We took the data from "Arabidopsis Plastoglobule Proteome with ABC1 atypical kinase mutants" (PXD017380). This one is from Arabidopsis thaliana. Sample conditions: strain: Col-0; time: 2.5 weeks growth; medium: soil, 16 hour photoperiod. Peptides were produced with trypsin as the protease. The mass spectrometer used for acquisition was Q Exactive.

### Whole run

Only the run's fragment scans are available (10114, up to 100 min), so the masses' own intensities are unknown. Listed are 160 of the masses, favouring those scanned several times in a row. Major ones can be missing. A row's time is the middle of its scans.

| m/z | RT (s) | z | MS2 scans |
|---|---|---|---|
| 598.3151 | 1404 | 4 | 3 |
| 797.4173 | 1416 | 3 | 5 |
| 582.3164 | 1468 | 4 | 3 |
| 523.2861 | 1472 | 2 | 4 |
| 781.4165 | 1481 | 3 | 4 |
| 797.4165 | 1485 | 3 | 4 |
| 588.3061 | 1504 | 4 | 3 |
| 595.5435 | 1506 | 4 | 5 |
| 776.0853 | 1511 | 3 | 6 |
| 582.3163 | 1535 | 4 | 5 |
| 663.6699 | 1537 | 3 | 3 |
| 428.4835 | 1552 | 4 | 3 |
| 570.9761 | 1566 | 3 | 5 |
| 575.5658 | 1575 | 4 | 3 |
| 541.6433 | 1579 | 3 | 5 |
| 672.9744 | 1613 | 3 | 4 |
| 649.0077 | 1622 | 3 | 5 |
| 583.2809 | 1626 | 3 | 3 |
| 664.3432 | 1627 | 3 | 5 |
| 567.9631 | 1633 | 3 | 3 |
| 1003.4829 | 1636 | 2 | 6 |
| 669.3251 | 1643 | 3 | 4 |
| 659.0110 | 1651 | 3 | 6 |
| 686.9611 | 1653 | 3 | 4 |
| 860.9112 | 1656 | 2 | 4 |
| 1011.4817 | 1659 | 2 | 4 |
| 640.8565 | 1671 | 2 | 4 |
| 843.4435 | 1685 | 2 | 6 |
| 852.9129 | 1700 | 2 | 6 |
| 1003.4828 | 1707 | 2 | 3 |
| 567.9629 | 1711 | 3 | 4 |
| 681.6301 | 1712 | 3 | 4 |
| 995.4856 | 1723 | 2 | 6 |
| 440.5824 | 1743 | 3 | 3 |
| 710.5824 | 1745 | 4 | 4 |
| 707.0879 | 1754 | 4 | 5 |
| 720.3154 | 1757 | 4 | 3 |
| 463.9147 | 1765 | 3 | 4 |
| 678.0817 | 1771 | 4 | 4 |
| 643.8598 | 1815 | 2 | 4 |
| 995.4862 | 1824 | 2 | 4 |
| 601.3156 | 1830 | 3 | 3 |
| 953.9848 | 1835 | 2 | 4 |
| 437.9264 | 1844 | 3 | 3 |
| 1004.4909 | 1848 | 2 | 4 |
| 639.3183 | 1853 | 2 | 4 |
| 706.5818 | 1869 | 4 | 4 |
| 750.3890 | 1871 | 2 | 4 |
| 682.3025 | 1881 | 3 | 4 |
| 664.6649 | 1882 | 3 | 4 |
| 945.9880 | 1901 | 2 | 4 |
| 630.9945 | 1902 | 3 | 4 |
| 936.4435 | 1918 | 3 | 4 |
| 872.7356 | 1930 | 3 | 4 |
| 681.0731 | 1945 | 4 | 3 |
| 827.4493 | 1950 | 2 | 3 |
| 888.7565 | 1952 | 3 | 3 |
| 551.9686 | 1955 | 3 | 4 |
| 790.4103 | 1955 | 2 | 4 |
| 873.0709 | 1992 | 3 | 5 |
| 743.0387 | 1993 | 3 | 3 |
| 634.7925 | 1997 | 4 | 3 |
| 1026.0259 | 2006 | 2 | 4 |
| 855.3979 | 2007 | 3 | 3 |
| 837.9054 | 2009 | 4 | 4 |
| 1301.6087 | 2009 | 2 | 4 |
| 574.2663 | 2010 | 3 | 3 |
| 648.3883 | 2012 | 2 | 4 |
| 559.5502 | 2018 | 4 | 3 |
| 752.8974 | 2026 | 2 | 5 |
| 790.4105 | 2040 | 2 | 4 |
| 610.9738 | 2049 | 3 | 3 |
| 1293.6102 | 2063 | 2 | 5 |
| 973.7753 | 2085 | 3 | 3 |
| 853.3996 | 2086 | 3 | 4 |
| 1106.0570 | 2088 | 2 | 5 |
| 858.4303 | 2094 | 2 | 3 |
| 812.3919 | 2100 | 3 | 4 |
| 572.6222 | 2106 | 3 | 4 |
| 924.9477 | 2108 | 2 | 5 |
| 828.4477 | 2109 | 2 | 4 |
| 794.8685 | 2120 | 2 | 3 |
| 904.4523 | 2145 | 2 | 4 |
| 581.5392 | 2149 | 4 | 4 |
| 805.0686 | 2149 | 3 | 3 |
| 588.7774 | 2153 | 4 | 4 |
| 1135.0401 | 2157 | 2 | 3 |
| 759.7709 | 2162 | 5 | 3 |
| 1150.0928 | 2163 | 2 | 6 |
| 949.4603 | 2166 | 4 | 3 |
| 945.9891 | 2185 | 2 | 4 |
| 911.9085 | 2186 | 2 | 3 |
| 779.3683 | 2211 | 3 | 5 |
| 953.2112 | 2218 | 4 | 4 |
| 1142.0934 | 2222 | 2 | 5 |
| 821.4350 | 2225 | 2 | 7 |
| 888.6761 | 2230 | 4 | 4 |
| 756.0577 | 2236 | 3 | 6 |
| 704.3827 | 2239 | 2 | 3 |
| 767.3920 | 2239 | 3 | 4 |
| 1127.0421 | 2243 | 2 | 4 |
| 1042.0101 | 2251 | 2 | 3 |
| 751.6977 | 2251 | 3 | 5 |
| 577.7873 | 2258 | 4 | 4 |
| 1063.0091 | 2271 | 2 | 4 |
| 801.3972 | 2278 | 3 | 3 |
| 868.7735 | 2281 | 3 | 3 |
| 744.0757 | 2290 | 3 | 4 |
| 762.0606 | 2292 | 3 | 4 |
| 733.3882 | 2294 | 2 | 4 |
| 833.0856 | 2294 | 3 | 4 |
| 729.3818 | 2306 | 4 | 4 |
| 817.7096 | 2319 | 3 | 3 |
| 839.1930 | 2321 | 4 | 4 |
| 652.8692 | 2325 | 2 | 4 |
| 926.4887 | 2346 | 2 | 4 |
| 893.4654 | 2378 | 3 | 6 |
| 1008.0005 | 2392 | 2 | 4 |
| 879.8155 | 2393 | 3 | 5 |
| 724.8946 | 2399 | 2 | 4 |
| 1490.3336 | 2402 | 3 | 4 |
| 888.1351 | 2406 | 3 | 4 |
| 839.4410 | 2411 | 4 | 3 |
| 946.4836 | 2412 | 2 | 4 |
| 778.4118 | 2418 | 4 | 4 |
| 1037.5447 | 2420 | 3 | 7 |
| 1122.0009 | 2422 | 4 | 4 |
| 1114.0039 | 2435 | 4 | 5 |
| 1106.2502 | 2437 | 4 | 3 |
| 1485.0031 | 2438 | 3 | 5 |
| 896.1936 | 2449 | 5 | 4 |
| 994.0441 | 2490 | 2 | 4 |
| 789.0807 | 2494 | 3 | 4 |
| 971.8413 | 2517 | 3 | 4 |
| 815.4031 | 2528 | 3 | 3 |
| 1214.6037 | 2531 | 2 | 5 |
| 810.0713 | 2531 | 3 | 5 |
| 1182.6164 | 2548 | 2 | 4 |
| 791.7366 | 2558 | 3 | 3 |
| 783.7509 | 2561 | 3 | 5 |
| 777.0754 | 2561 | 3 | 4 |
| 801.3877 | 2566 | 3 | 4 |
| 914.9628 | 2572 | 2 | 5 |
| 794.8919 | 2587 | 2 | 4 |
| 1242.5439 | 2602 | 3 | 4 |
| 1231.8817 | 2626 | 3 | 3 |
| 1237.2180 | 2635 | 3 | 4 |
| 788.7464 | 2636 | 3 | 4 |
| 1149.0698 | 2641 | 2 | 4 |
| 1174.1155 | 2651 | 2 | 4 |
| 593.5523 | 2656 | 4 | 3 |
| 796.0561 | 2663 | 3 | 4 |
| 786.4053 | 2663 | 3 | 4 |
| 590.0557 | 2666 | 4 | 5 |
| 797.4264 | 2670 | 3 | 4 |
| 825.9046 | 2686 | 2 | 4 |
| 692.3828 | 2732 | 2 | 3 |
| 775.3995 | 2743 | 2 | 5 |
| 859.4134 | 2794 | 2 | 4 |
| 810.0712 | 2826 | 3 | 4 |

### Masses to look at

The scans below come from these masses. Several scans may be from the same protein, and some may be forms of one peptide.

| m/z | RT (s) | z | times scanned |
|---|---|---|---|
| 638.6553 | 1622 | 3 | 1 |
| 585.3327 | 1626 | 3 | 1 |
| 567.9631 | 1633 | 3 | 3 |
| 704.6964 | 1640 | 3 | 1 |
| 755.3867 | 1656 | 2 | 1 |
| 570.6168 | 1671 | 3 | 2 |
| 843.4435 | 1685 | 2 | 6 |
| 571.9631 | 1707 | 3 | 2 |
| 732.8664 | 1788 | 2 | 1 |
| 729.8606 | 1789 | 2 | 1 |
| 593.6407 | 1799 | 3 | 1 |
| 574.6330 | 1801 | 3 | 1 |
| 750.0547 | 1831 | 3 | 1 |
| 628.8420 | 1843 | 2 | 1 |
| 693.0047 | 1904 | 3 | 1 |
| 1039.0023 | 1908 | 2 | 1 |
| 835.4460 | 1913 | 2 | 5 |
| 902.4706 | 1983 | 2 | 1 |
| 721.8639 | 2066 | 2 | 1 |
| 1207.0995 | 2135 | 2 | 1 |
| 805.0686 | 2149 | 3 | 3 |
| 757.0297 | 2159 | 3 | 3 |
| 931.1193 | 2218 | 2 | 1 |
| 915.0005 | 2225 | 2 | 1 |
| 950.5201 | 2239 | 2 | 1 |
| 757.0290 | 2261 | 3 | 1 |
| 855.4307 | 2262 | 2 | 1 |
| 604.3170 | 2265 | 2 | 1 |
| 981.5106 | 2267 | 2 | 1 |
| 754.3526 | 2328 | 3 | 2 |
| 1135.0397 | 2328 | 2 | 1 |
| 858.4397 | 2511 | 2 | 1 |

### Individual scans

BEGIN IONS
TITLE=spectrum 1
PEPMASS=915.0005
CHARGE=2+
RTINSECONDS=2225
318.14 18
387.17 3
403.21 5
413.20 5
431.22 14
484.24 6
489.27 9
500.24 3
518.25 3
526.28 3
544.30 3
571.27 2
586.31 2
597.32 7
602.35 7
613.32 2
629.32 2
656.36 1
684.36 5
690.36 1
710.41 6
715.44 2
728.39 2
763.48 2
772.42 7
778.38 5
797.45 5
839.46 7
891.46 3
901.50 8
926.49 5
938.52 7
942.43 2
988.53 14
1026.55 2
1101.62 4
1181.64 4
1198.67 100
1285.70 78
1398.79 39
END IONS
What each peak is: 489.27 is y4, 602.35 is y5, 715.44 is y6, 901.50 is y8, 988.53 is y9, 1101.62 is y10, 1198.67 is y11, 1285.70 is y12, 1398.79 is y13, 431.22 is b4, 544.30 is b5, 728.39 is b7, 1181.64 is y11-NH3, 413.20 is b4-H2O, 526.28 is b5-H2O, 613.32 is b6-H2O, 484.24 is internal-PISGE, 597.32 is internal-PISGEI
Match: TSEILSPISGEIIEVNK (prob. 99%)
Protein: Glycine cleavage system H protein 1, mitochondrial (GDH1, P25855)

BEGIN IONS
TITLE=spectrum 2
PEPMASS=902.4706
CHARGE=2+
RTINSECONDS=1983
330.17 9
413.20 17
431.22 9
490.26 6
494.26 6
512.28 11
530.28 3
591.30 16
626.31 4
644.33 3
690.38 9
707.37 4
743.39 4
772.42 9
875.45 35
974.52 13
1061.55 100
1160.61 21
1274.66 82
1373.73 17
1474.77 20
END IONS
What each peak is: 490.26 is y4, 591.30 is y5, 690.38 is y6, 875.45 is y8, 974.52 is y9, 1061.55 is y10, 1160.61 is y11, 1274.66 is y12, 1373.73 is y13, 1474.77 is y14, 431.22 is b4, 530.28 is b5, 644.33 is b6, 743.39 is b7, 413.20 is b4-H2O, 512.28 is b5-H2O, 626.31 is b6-H2O
Match: SLETVNVSVGQVTEVDK (prob. 99%)
Protein: Thioredoxin F1, chloroplastic (At3g02730, Q9XFH8)

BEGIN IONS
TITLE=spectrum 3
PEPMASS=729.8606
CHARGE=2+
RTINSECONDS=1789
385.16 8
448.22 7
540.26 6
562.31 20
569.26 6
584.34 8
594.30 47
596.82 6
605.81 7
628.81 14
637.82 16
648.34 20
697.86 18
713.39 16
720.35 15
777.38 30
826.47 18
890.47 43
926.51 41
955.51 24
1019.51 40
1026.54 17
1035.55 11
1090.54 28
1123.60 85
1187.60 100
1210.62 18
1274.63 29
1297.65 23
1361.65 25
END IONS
What each peak is: 448.22 is y4, 648.34 is y6, 777.38 is y7, 890.47 is y8, 1019.51 is y9, 1090.54 is y10, 1187.60 is y11, 594.30 is y11²⁺, 1274.63 is y12, 637.82 is y12²⁺, 1361.65 is y13, 569.26 is b6, 584.34 is y6-CH4SO, 713.39 is y7-CH4SO, 826.47 is y8-CH4SO, 955.51 is y9-CH4SO, 1026.54 is y10-CH4SO, 1123.60 is y11-CH4SO, 628.81 is y12-H2O²⁺, 697.86 is parent-CH4SO²⁺
Match: PSSPAELESLM(ox)GPK (prob. 90%) / PSSPAELESLMGP(ox)K (prob. 10%)
The doubt is over which residue is modified.
Protein: Glycine cleavage system H protein 1, mitochondrial (GDH1, P25855)

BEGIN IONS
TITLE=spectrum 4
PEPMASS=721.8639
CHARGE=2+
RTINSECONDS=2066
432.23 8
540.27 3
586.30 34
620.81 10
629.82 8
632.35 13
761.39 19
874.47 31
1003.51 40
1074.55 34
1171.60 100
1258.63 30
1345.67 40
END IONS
What each peak is: 632.35 is y6, 761.39 is y7, 874.47 is y8, 1003.51 is y9, 1074.55 is y10, 1171.60 is y11, 586.30 is y11²⁺, 1258.63 is y12, 629.82 is y12²⁺, 1345.67 is y13, 620.81 is y12-H2O²⁺, 540.27 is internal-PAELE
Match: PSSPAELEALM(ox)GPK (prob. 50%) / PSSPAELESLMGPK (prob. 40%)
More than one sequence is compatible with the scan.
Protein: Glycine cleavage system H protein 3, mitochondrial (GDH3, Q9LQL0), if the peptide is right

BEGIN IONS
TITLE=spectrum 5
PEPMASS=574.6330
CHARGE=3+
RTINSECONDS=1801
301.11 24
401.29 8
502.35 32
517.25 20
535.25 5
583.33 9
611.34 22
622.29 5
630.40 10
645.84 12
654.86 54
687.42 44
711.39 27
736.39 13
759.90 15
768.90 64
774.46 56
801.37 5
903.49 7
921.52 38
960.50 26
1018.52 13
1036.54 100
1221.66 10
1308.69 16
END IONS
What each peak is: 401.29 is y3, 630.40 is y5, 687.42 is y6, 774.46 is y7, 921.52 is y8, 1036.54 is y9, 1221.66 is y11, 611.34 is y11²⁺, 1308.69 is y12, 654.86 is y12²⁺, 711.39 is y13²⁺, 768.90 is y14²⁺, 801.37 is b8, 903.49 is y8-H2O, 1018.52 is y9-H2O, 645.84 is y12-H2O²⁺, 759.90 is y14-H2O²⁺
Match: GQDLSGKDFSGQTLIR (prob. 99%)
Protein: Thylakoid lumenal 15 kDa protein 1, chloroplastic (At2g44920, O22160)

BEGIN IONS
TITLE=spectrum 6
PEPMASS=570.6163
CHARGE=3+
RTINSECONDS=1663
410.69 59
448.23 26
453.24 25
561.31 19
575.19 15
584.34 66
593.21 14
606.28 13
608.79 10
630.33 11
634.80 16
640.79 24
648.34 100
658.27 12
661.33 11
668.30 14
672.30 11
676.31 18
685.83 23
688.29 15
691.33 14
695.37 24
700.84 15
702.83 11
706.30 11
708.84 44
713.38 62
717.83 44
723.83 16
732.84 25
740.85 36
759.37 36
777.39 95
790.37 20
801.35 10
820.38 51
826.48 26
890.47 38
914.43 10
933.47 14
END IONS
What each peak is: 561.31 is y5, 648.34 is y6, 777.39 is y7, 890.47 is y8, 606.28 is y11²⁺, 820.38 is b8, 933.47 is b9, 584.34 is y6-CH4SO, 630.33 is y6-H2O, 713.38 is y7-CH4SO, 759.37 is y7-H2O, 640.79 is y12-H2O²⁺, 732.84 is y14-H2O²⁺, 593.21 is internal-PSSPAE(al)
Match: VKPSSPAELESLM(ox)GPK and an aluminium ion in place of three protons (+23.958 Da), position not fixed by the fragments (prob. 40%)
Protein: Glycine cleavage system H protein 1, mitochondrial (GDH1, P25855), if the peptide is right

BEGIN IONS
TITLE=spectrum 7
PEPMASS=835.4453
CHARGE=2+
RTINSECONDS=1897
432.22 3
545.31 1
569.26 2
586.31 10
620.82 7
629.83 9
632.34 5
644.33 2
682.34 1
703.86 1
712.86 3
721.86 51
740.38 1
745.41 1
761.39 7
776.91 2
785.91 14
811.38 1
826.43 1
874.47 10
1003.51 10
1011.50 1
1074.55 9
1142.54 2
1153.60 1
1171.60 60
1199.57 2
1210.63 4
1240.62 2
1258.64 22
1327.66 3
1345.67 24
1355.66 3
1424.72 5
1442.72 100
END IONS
What each peak is: 432.22 is y4, 545.31 is y5, 632.34 is y6, 761.39 is y7, 874.47 is y8, 1003.51 is y9, 1074.55 is y10, 1171.60 is y11, 586.31 is y11²⁺, 1258.64 is y12, 629.83 is y12²⁺, 1345.67 is y13, 1442.72 is y14, 721.86 is y14²⁺, 785.91 is y15²⁺, 1153.60 is y11-H2O, 1240.62 is y12-H2O, 620.82 is y12-H2O²⁺, 1327.66 is y13-H2O, 1424.72 is y14-H2O, 712.86 is y14-H2O²⁺, 776.91 is y15-H2O²⁺, 569.26 is internal-PSSPAE
Match: VKPSSPAELESLMGPK (prob. 98%)
Protein: Glycine cleavage system H protein 1, mitochondrial (GDH1, P25855)

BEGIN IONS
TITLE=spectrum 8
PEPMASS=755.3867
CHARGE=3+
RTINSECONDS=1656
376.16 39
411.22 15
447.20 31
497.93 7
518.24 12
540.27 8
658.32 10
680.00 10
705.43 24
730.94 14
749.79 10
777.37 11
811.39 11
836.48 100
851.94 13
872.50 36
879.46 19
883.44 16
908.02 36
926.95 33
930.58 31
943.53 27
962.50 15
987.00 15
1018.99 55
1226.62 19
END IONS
What each peak is: 411.22 is y3, 540.27 is y4, 879.46 is y7, 1226.62 is y10, 883.44 is y15²⁺, 926.95 is y16²⁺, 1018.99 is y18²⁺, 962.50 is y8-CH4SO, 987.00 is y18-CH4SO²⁺
Match: VKPSSPAELESLM(ox)GPK(cam)EYTK (prob. 35%)
Protein: Glycine cleavage system H protein 1, mitochondrial (GDH1, P25855), if the peptide is right

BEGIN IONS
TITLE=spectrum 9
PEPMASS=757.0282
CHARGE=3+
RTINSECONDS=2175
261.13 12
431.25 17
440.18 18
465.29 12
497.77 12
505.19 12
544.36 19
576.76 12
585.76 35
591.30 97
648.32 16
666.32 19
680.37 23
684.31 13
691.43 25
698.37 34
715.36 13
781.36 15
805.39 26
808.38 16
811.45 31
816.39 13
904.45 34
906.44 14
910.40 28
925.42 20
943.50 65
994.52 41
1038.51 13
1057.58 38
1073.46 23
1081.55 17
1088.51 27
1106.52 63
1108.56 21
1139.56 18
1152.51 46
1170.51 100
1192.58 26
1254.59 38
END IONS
What each peak is: 781.36 is y6, 910.40 is y7, 1073.46 is y8, 1170.51 is y9, 585.76 is y9²⁺, 698.37 is b7, 811.45 is b8, 591.30 is y4-H2O, 1106.52 is y9-CH4SO, 1152.51 is y9-H2O, 994.52 is b10-H2O, 1081.55 is b11-H2O, 505.19 is internal-PYED
Match: LTESPGLINSSPYEDGW(ox)M(ox)IK (prob. 40%)
Protein: Glycine cleavage system H protein 1, mitochondrial (GDH1, P25855) (or a close relative), if the peptide is right

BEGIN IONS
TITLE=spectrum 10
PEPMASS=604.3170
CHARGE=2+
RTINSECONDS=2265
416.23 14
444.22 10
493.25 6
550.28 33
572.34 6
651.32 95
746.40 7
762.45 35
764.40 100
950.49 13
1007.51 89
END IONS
What each peak is: 493.25 is y4, 550.28 is y5, 651.32 is y6, 764.40 is y7, 950.49 is y8, 1007.51 is y9, 444.22 is b4, 746.40 is y7-H2O, 416.23 is a4
Match: SLGWLTGGFNR (prob. 99%)
Protein: Rhodanese-like domain-containing protein 10 (STR10, Q9SR92)

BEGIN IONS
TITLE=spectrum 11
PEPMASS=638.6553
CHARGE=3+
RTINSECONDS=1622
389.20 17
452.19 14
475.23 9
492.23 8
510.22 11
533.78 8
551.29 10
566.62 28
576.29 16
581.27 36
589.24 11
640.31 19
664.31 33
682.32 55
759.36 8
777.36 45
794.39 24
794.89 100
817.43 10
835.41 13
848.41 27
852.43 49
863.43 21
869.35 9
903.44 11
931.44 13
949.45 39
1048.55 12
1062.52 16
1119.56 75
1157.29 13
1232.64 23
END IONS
What each peak is: 640.31 is y6, 777.36 is y7, 848.41 is y8, 949.45 is y9, 475.23 is y9²⁺, 1062.52 is y10, 1119.56 is y11, 1232.64 is y12, 510.22 is b5, 581.27 is b6, 682.32 is b7, 852.43 is b9, 533.78 is b11²⁺, 794.89 is b16²⁺, 863.43 is b17²⁺, 759.36 is y7-H2O, 931.44 is y9-H2O, 664.31 is b7-H2O, 389.20 is b8-H2O²⁺, 1048.55 is b11-H2O, 452.19 is internal-HAQD
Match: HEGSVATIGITAHAQDHLG (prob. 99%)
Protein: Glycine cleavage system H protein 1, mitochondrial (GDH1, P25855)

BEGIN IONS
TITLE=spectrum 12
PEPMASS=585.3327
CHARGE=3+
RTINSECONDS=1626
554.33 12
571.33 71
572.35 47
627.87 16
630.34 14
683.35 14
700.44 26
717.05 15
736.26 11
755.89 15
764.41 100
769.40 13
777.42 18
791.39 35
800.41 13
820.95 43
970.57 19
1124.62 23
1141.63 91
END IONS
What each peak is: 572.35 is y6, 700.44 is y7, 970.57 is y10, 1141.63 is y12, 571.33 is y12²⁺, 627.87 is y13²⁺, 764.41 is y16²⁺, 820.95 is y17²⁺, 554.33 is y6-H2O, 1124.62 is y12-NH3, 755.89 is y16-NH3²⁺
Match: ILGDTIGNGNVKPAASVK (prob. 90%)
Protein: Uncharacterized protein T2E22.5 (T2E22.5, Q9C7B4)

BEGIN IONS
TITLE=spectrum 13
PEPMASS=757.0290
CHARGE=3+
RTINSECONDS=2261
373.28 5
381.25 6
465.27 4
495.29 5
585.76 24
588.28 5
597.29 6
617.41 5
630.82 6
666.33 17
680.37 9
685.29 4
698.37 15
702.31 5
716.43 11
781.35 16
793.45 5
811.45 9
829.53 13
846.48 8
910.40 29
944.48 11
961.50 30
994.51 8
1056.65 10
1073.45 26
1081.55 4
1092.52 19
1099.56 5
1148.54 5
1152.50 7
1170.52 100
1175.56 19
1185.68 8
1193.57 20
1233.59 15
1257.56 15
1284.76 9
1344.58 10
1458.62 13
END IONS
What each peak is: 666.33 is y5, 781.35 is y6, 910.40 is y7, 1073.45 is y8, 1170.52 is y9, 585.76 is y9²⁺, 1257.56 is y10, 1344.58 is y11, 1458.62 is y12, 698.37 is b7, 811.45 is b8, 1099.56 is b11, 1152.50 is y9-H2O, 680.37 is b7-H2O, 793.45 is b8-H2O, 994.51 is b10-H2O, 1081.55 is b11-H2O, 381.25 is internal-PGLI
Match: LTESPGLINSSPYEDGW(diox)MIK (prob. 25%) / LTESPGLINSSPYEDGWM(diox)IK (prob. 15%)
The doubt is over which residue is modified.
Protein: Glycine cleavage system H protein 1, mitochondrial (GDH1, P25855) (or a close relative), if the peptide is right

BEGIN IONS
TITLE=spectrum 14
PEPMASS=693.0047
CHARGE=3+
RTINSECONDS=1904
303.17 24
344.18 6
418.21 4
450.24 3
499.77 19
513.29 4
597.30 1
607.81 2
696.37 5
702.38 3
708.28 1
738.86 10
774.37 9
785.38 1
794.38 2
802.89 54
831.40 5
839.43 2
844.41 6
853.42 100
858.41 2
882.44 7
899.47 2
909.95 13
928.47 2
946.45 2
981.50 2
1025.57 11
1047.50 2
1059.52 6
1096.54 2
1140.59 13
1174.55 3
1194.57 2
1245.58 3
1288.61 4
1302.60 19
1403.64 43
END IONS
What each peak is: 418.21 is y3, 899.47 is y7, 450.24 is y7²⁺, 499.77 is y8²⁺, 607.81 is y10²⁺, 738.86 is y12²⁺, 774.37 is y13²⁺, 802.89 is y14²⁺, 853.42 is y15²⁺, 909.95 is y16²⁺, 785.38 is y6-NH3, 882.44 is y7-NH3, 981.50 is y8-NH3, 1096.54 is y9-NH3, 794.38 is y14-NH3²⁺, 844.41 is y15-H2O²⁺, 597.30 is internal-PLRDD
Match: GSNITGADFTDVPLRDDQR (prob. 99%)
Protein: Thylakoid lumenal 15 kDa protein 1, chloroplastic (At2g44920, O22160)

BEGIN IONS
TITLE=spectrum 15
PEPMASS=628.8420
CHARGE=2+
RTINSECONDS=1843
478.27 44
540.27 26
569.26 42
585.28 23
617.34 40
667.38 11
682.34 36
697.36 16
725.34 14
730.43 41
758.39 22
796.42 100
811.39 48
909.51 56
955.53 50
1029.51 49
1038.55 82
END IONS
What each peak is: 758.39 is y7, 1029.51 is y10, 667.38 is b7, 796.42 is b8, 909.51 is b9, 1038.55 is b10, 540.27 is internal-PAELE, 569.26 is internal-PSSPAE
Match: VKPSSPAELESL (prob. 99%)
Protein: Glycine cleavage system H protein 1, mitochondrial (GDH1, P25855)

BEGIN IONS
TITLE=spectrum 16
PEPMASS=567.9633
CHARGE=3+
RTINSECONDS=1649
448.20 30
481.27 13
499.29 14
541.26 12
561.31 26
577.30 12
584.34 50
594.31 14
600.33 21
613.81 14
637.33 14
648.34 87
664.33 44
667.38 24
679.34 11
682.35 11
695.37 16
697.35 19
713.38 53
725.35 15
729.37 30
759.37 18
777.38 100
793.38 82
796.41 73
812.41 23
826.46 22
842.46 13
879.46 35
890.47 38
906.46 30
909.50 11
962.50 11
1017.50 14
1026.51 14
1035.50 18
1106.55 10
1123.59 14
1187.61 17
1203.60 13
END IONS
What each peak is: 577.30 is y5, 664.33 is y6, 793.38 is y7, 906.46 is y8, 1035.50 is y9, 1106.55 is y10, 1203.60 is y11, 499.29 is b5, 667.38 is b7, 796.41 is b8, 909.50 is b9, 729.37 is y7-CH4SO, 842.46 is y8-CH4SO, 1017.50 is y9-H2O, 481.27 is b5-H2O
Match: VKPSSPAELESLM(ox)GP(ox)K (prob. 30%)
Protein: Glycine cleavage system H protein 1, mitochondrial (GDH1, P25855), if the peptide is right

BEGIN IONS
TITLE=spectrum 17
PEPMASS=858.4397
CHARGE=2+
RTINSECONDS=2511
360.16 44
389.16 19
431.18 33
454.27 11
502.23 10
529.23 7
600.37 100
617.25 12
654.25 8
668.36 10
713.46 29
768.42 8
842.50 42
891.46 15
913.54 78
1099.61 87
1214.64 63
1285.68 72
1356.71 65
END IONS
What each peak is: 600.37 is y6, 713.46 is y7, 842.50 is y8, 913.54 is y9, 1099.61 is y10, 1214.64 is y11, 1285.68 is y12, 1356.71 is y13, 360.16 is b3, 502.23 is b5, 617.25 is b6, 454.27 is internal-PSAVV
Match: DLMAADWAELPSAVVK (prob. 99%)
Protein: Succinate dehydrogenase subunit 5, mitochondrial (SDH5, Q9SX77)

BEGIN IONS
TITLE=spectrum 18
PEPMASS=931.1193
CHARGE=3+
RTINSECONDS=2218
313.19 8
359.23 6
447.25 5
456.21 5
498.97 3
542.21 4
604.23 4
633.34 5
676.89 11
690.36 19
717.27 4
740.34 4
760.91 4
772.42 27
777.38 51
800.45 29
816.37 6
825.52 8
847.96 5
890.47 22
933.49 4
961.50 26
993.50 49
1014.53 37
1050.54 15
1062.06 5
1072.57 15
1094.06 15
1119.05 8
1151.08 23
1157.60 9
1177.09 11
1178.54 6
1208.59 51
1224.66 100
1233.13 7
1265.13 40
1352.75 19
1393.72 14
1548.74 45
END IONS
What each peak is: 1014.53 is y9, 1224.66 is y11, 1352.75 is y12, 676.89 is y12²⁺, 847.96 is y16²⁺, 993.50 is y19²⁺, 1151.08 is y22²⁺, 1208.59 is y23²⁺, 1265.13 is y24²⁺, 604.23 is b5, 961.50 is y19-CH4SO²⁺, 1233.13 is y24-CH4SO²⁺
Match: MEIDDSIGM(ox)SGEGVKPLPNDITDALR picked at isotope +2 (prob. 90%)
Protein: Succinate dehydrogenase subunit 5, mitochondrial (SDH5, Q9SX77)

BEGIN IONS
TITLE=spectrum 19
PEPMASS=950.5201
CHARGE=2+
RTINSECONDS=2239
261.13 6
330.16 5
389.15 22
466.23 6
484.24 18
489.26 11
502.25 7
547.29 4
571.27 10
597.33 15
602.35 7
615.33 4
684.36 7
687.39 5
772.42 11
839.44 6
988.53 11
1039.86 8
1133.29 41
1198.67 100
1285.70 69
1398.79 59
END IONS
Relative to scan 1, this peptide measures about 71.04 Da heavier. Recurring here: scan 1's y5, y9, y11, y12 and y13. Shifted by that mass: scan 1's b4 to 502.25 (b5 here), b5 to 615.33 (b6 here).
What each peak is: 602.35 is y5, 988.53 is y9, 1198.67 is y11, 1285.70 is y12, 1398.79 is y13, 502.25 is b5, 615.33 is b6, 484.24 is b5-H2O, 597.33 is b6-H2O, 684.36 is b7-H2O
Match: ATSEILSPISGEIIEVNK (prob. 90%)
Protein: Glycine cleavage system H protein 1, mitochondrial (GDH1, P25855)

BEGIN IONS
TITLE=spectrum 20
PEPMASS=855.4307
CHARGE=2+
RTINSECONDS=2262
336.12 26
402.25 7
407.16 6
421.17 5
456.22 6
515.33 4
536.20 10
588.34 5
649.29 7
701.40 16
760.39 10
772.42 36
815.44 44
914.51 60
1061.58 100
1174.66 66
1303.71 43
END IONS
What each peak is: 402.25 is y3, 515.33 is y4, 701.40 is y6, 815.44 is y7, 914.51 is y8, 1061.58 is y9, 1174.66 is y10, 1303.71 is y11, 336.12 is b3, 407.16 is b4, 536.20 is b5, 649.29 is b6
Match: DYGAELFVNGEIVQR (prob. 99%)
Protein: Multiple organellar RNA editing factor 2, chloroplastic (MORF2, O22793) (or a close relative)

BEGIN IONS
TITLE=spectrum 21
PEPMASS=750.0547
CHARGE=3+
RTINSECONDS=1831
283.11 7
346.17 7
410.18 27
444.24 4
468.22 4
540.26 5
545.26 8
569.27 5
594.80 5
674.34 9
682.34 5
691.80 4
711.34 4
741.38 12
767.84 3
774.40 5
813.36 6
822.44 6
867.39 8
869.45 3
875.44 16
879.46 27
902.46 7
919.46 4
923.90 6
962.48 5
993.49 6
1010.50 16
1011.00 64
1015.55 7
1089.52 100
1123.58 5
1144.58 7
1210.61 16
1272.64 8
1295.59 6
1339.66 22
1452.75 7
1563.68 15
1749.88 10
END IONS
Relative to scan 7, this peptide measures about 578.27 Da heavier. Shifted by that mass: that scan's y4 to 1010.50 (y8 here), y5 to 1123.58 (y9 here), y6 to 1210.61 (y10 here), y7 to 1339.66 (y11 here), y8 to 1452.75 (y12 here).
What each peak is: 540.26 is y4, 822.44 is y6, 879.46 is y7, 1010.50 is y8, 1123.58 is y9, 1210.61 is y10, 1339.66 is y11, 1452.75 is y12, 1749.88 is y15, 875.44 is y15²⁺, 962.48 is y17²⁺, 1011.00 is y18²⁺, 674.34 is y18³⁺, 919.46 is b17²⁺, 993.49 is y8-NH3
Match: VKPSSPAELESLMGPK(cam)EYTK (prob. 70%)
Protein: Glycine cleavage system H protein 1, mitochondrial (GDH1, P25855), if the peptide is right

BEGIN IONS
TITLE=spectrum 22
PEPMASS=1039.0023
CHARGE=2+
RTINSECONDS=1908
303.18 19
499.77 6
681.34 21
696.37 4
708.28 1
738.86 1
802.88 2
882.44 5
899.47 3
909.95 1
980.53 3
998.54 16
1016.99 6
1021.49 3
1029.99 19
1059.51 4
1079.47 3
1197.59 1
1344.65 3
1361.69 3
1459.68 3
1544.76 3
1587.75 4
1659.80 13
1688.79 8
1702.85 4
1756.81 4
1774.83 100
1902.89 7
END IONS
Same neutral mass as scan 14, in a different charge state and at about the same time. Recurring here: that scan's y7, y12²⁺, y14²⁺ and y16²⁺.
What each peak is: 303.18 is y2, 899.47 is y7, 998.54 is y8, 1361.69 is y11, 681.34 is y11²⁺, 738.86 is y12²⁺, 802.88 is y14²⁺, 909.95 is y16²⁺, 1079.47 is b11, 1544.76 is b15, 1659.80 is b16, 1774.83 is b17, 1902.89 is b18, 882.44 is y7-NH3, 980.53 is y8-H2O, 1197.59 is y10-NH3, 1344.65 is y11-NH3, 1459.68 is y12-NH3, 1587.75 is y14-NH3, 1688.79 is y15-NH3, 1756.81 is b17-H2O, 1029.99 is parent-H2O²⁺
Match: GSNITGADFTDVPLRDDQR (prob. 99%)
Protein: Thylakoid lumenal 15 kDa protein 1, chloroplastic (At2g44920, O22160)

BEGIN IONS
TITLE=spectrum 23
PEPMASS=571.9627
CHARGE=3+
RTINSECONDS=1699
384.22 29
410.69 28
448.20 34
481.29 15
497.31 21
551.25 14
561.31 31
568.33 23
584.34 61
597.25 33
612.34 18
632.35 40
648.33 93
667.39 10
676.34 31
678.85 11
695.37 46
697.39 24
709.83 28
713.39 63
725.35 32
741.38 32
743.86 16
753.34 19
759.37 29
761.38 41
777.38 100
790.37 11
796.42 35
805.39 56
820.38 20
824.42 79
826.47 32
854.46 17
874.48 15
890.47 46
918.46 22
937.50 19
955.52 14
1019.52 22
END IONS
What each peak is: 561.31 is y5, 648.33 is y6, 777.38 is y7, 890.47 is y8, 1019.52 is y9, 743.86 is y14²⁺, 695.37 is b7, 824.42 is b8, 937.50 is b9, 497.31 is y5-CH4SO, 584.34 is y6-CH4SO, 713.39 is y7-CH4SO, 759.37 is y7-H2O, 826.47 is y8-CH4SO, 955.52 is y9-CH4SO, 796.42 is a8, 597.25 is internal-PS(fo)SPAE
Match: VKPS(fo)SPAELESLM(ox)GPK (prob. 15%) / VKPSS(fo)PAELESLM(ox)GPK (prob. 15%)
The doubt is over which residue is modified.
Protein: Glycine cleavage system H protein 1, mitochondrial (GDH1, P25855), if the peptide is right

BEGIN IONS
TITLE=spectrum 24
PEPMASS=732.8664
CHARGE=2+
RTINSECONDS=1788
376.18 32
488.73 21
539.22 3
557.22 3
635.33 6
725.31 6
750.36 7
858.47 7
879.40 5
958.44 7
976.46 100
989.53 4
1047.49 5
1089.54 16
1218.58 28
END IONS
What each peak is: 635.33 is y6, 750.36 is y7, 879.40 is y8, 976.46 is y9, 488.73 is y9²⁺, 1089.54 is y10, 1218.58 is y11, 376.18 is b3, 958.44 is y9-H2O, 557.22 is internal-PEDNT
Match: FVELPEDNTSVSK (prob. 99%)
Protein: Glycine cleavage system H protein 1, mitochondrial (GDH1, P25855)

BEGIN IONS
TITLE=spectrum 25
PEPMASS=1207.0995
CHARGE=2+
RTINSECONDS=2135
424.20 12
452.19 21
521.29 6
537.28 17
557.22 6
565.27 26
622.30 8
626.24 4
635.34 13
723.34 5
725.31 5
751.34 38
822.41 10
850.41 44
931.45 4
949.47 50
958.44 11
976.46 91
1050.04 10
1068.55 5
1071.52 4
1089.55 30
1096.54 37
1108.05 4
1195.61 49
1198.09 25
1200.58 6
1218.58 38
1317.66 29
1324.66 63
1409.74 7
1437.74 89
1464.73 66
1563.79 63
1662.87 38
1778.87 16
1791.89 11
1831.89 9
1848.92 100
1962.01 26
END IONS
Compared with scan 24, this peptide measures about 948.47 Da heavier. Shared peaks include that scan's y6, y9, y10 and y11. Shifted by that mass: scan 24's b3 to 1324.66 (b12 here).
What each peak is: 635.34 is y6, 976.46 is y9, 1089.55 is y10, 1218.58 is y11, 1317.66 is y12, 1464.73 is y13, 1563.79 is y14, 1662.87 is y15, 1791.89 is y16, 1848.92 is y17, 1962.01 is y18, 1050.04 is y19²⁺, 452.19 is b4, 565.27 is b5, 622.30 is b6, 751.34 is b7, 850.41 is b8, 949.47 is b9, 1096.54 is b10, 1195.61 is b11, 1324.66 is b12, 1437.74 is b13, 1778.87 is b16, 958.44 is y9-H2O, 1200.58 is y11-H2O, 1831.89 is y17-NH3, 424.20 is a4, 537.28 is a5, 723.34 is a7, 822.41 is a8, 1068.55 is a10, 1409.74 is a13, 1198.09 is parent-H2O²⁺, 557.22 is internal-PEDNT
Match: AQDHLGEVVFVELPEDNTSVSK (prob. 99%)
Protein: Glycine cleavage system H protein 1, mitochondrial (GDH1, P25855)

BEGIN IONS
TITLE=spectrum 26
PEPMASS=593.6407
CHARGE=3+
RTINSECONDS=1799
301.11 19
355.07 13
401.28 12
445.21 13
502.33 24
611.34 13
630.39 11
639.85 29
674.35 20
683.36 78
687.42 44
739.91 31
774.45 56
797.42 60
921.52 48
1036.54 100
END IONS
Relative to scan 5, this peptide measures about 57.02 Da heavier. Shared peaks include scan 5's y5, y6, y7, y8 and y9. Moved by the same mass, divided by the ion's charge: scan 5's y11²⁺ to 639.85, y12²⁺ to 683.36, y13²⁺ to 739.91, y14²⁺ to 797.42.
What each peak is: 502.33 is y4, 630.39 is y5, 687.42 is y6, 774.45 is y7, 921.52 is y8, 1036.54 is y9, 611.34 is y10²⁺, 639.85 is y11²⁺, 683.36 is y12²⁺, 739.91 is y13²⁺, 797.42 is y14²⁺, 674.35 is y12-H2O²⁺
Match: GQDLSGK(cam)DFSGQTLIR (prob. 90%)
Protein: Thylakoid lumenal 15 kDa protein 1, chloroplastic (At2g44920, O22160)

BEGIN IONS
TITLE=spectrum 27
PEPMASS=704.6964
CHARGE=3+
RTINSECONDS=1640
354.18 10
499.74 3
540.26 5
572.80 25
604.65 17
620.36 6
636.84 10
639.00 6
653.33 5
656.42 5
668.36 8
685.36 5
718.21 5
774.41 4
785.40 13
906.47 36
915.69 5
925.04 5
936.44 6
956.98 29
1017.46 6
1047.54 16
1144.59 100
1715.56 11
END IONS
What each peak is: 620.36 is y6, 1047.54 is y10, 1144.59 is y11, 572.80 is y11²⁺, 636.84 is y12²⁺, 906.47 is y16²⁺, 956.98 is y17²⁺, 785.40 is y14-NH3²⁺, 354.18 is internal-PQQ, 540.26 is internal-PQQW
Match: AQTPQQWKPPSQDSATLTK (prob. 90%)
Protein: Protein BOLA2 (BOLA2, Q9FIC3)

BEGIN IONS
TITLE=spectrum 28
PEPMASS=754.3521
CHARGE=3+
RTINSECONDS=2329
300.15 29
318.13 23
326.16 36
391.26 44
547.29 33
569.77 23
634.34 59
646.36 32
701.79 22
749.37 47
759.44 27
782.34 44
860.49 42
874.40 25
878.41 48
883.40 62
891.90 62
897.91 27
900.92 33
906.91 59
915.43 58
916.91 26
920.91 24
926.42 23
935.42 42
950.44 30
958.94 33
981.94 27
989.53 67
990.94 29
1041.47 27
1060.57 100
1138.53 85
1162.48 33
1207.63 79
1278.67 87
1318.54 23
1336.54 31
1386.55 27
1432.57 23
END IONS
What each peak is: none
Match: no reliable match

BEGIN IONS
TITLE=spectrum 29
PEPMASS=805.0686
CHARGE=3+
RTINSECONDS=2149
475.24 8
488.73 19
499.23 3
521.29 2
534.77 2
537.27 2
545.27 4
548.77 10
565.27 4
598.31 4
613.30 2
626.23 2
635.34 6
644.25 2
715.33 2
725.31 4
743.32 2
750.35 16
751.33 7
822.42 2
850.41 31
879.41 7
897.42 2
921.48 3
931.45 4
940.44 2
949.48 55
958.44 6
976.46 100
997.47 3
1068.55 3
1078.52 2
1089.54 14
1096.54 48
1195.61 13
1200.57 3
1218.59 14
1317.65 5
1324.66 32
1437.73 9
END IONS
Same neutral mass as scan 25, at another charge and at about the same time. Shared peaks include that scan's b11, b12, b13, y6, y9, y10, y11 and y12.
What each peak is: 521.29 is y5, 635.34 is y6, 879.41 is y8, 976.46 is y9, 488.73 is y9²⁺, 1089.54 is y10, 545.27 is y10²⁺, 1218.59 is y11, 1317.65 is y12, 565.27 is b5, 850.41 is b8, 949.48 is b9, 475.24 is b9²⁺, 1096.54 is b10, 548.77 is b10²⁺, 1195.61 is b11, 598.31 is b11²⁺, 1324.66 is b12, 1437.73 is b13, 958.44 is y9-H2O, 1200.57 is y11-H2O, 1078.52 is b10-H2O, 822.42 is a8, 921.48 is a9, 1068.55 is a10, 644.25 is internal-PEDNTS
Match: AQDHLGEVVFVELPEDNTSVSK (prob. 99%)
Protein: Glycine cleavage system H protein 1, mitochondrial (GDH1, P25855)

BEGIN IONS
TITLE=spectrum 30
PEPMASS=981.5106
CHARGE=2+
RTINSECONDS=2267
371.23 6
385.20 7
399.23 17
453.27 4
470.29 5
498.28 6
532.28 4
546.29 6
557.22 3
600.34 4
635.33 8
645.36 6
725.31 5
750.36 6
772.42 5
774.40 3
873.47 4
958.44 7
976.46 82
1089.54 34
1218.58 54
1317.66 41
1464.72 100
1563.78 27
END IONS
Against scan 29, the neutral mass is about 451.18 Da lighter. The peaks in common include that scan's y6, y9, y10, y11 and y12. Shifted by that mass: scan 29's b8 to 399.23 (b4 here), b10 to 645.36 (b6 here), b12 to 873.47 (b8 here).
What each peak is: 635.33 is y6, 750.36 is y7, 976.46 is y9, 1089.54 is y10, 1218.58 is y11, 1317.66 is y12, 1464.72 is y13, 1563.78 is y14, 399.23 is b4, 498.28 is b5, 645.36 is b6, 873.47 is b8, 958.44 is y9-H2O, 557.22 is internal-PEDNT
Match: LGEVVFVELPEDNTSVSK (prob. 90%)
Protein: Glycine cleavage system H protein 1, mitochondrial (GDH1, P25855)

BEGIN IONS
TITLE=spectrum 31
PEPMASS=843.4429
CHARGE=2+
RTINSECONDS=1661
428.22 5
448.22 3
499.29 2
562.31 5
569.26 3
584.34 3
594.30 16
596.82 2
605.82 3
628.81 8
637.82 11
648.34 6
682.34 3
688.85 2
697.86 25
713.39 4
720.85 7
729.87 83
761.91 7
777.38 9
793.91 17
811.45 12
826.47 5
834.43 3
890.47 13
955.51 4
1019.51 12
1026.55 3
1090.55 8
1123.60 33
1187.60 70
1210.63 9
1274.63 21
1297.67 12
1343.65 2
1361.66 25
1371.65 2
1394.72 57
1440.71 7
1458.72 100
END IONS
Compared with scan 7, the neutral mass is about 16.00 Da heavier. Shifted by that mass: scan 7's y4 to 448.22, y6 to 648.34, y7 to 777.38, y8 to 890.47, y9 to 1019.51.
What each peak is: 448.22 is y4, 648.34 is y6, 777.38 is y7, 890.47 is y8, 1019.51 is y9, 1090.55 is y10, 1187.60 is y11, 594.30 is y11²⁺, 1274.63 is y12, 637.82 is y12²⁺, 1361.66 is y13, 1458.72 is y14, 729.87 is y14²⁺, 793.91 is y15²⁺, 584.34 is y6-CH4SO, 713.39 is y7-CH4SO, 826.47 is y8-CH4SO, 955.51 is y9-CH4SO, 1026.55 is y10-CH4SO, 1123.60 is y11-CH4SO, 562.31 is y11-CH4SO²⁺, 1210.63 is y12-CH4SO, 605.82 is y12-CH4SO²⁺, 628.81 is y12-H2O²⁺, 1297.67 is y13-CH4SO, 1343.65 is y13-H2O, 1394.72 is y14-CH4SO, 1440.71 is y14-H2O, 697.86 is y14-CH4SO²⁺, 720.85 is y14-H2O²⁺, 761.91 is y15-CH4SO²⁺, 811.45 is parent-CH4SO²⁺, 834.43 is parent-H2O²⁺, 569.26 is internal-PSSPAE
Match: VKPSSPAELESLM(ox)GPK (prob. 99%)
Protein: Glycine cleavage system H protein 1, mitochondrial (GDH1, P25855)

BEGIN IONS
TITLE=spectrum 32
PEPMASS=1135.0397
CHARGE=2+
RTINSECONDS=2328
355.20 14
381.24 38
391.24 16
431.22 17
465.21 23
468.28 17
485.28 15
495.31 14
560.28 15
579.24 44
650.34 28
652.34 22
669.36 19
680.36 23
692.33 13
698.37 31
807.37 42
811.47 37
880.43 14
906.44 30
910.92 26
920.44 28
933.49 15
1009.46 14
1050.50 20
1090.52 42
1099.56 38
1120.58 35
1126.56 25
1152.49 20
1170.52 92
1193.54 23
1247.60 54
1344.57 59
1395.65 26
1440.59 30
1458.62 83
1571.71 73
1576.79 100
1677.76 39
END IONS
What each peak is: 391.24 is y3, 650.34 is y5, 1170.52 is y9, 1344.57 is y11, 1458.62 is y12, 1571.71 is y13, 431.22 is b4, 698.37 is b7, 811.47 is b8, 1099.56 is b11, 1152.49 is y9-H2O, 1440.59 is y12-H2O, 910.92 is y16-H2O²⁺, 680.36 is b7-H2O
Match: LTESPGLINSSP(ox)YEDGW(ox)MIK (prob. 30%) / LTESPGLINSSP(ox)YEDGWM(ox)IK (prob. 5%)
The doubt is over which residue is modified.
Protein: Glycine cleavage system H protein 1, mitochondrial (GDH1, P25855) (or a close relative), if the peptide is right

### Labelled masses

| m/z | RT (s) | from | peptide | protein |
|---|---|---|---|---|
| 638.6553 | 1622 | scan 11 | HEGSVATIGITAHAQDHLG | GDH1 |
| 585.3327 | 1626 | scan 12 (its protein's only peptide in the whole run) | ILGDTIGNGNVKPAASVK | T2E22.5 (rests on one peptide) |
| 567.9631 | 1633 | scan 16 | VKPSSPAELESLM(ox)GP(ox)K (only a guess) | GDH1, if the peptide is right |
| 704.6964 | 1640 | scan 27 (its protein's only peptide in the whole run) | AQTPQQWKPPSQDSATLTK | BOLA2 (rests on one peptide) |
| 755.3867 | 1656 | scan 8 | VKPSSPAELESLM(ox)GPK(cam)EYTK (only a guess) | GDH1, if the peptide is right |
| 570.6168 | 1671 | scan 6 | VKPSSPAELESLM(ox)GPK plus an aluminium ion in place of three protons (+23.958 Da), site not determined (only a guess) | GDH1, if the peptide is right |
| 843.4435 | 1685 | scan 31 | VKPSSPAELESLM(ox)GPK | GDH1 |
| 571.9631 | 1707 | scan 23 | VKPS(fo)SPAELESLM(ox)GPK (only a guess) | GDH1, if the peptide is right |
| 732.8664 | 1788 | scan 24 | FVELPEDNTSVSK | GDH1 |
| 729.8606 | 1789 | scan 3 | PSSPAELESLM(ox)GPK (site uncertain) | GDH1 |
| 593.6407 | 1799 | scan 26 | GQDLSGK(cam)DFSGQTLIR | At2g44920 |
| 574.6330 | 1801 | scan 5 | GQDLSGKDFSGQTLIR | At2g44920 |
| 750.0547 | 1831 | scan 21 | VKPSSPAELESLMGPK(cam)EYTK (uncertain) | GDH1, if the peptide is right |
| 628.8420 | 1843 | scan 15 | VKPSSPAELESL | GDH1 |
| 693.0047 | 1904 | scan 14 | GSNITGADFTDVPLRDDQR | At2g44920 |
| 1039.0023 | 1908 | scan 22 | GSNITGADFTDVPLRDDQR | At2g44920 |
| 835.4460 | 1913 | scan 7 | VKPSSPAELESLMGPK | GDH1 |
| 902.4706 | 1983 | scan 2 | SLETVNVSVGQVTEVDK | At3g02730 |
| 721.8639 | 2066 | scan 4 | PSSPAELEALM(ox)GPK (uncertain) | GDH3, if the peptide is right |
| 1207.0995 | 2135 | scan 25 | AQDHLGEVVFVELPEDNTSVSK | GDH1 |
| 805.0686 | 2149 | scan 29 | AQDHLGEVVFVELPEDNTSVSK | GDH1 |
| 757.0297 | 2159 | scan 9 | LTESPGLINSSPYEDGW(ox)M(ox)IK (only a guess) | GDH1 (or a close relative), if the peptide is right |
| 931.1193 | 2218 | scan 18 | MEIDDSIGM(ox)SGEGVKPLPNDITDALR picked at isotope +2 | SDH5 |
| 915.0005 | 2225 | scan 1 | TSEILSPISGEIIEVNK | GDH1 |
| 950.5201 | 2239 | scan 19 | ATSEILSPISGEIIEVNK | GDH1 |
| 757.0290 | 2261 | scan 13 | LTESPGLINSSPYEDGW(diox)MIK (only a guess) | GDH1 (or a close relative), if the peptide is right |
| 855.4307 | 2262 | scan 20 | DYGAELFVNGEIVQR | MORF2 (or a close relative) |
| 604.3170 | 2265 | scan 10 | SLGWLTGGFNR | STR10 |
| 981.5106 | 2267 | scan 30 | LGEVVFVELPEDNTSVSK | GDH1 |
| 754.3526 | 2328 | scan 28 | unlabelled | - |
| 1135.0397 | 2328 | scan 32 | LTESPGLINSSP(ox)YEDGW(ox)MIK (only a guess) | GDH1 (or a close relative), if the peptide is right |
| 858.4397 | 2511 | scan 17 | DLMAADWAELPSAVVK | SDH5 |

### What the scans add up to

- Scans 1, 3, 7, 11, 15, 19, 24, 25, 29, 30 and 31: 9 peptides of Glycine cleavage system H protein 1, mitochondrial (GDH1, P25855). These scans cover residues 52-86, 98-115 and 137-152 of its 165 residues. Scans 6, 8, 9, 13, 16, 21, 23 and 32 may belong here too.
- Scans 5, 14, 22 and 26: 2 peptides of Thylakoid lumenal 15 kDa protein 1, chloroplastic (At2g44920, O22160). These scans cover residues 95-110 and 181-199 of its 224 residues.
- Scans 17 and 18: 2 peptides of Succinate dehydrogenase subunit 5, mitochondrial (SDH5, Q9SX77). These scans cover residues 110-125 and 166-191 of its 257 residues.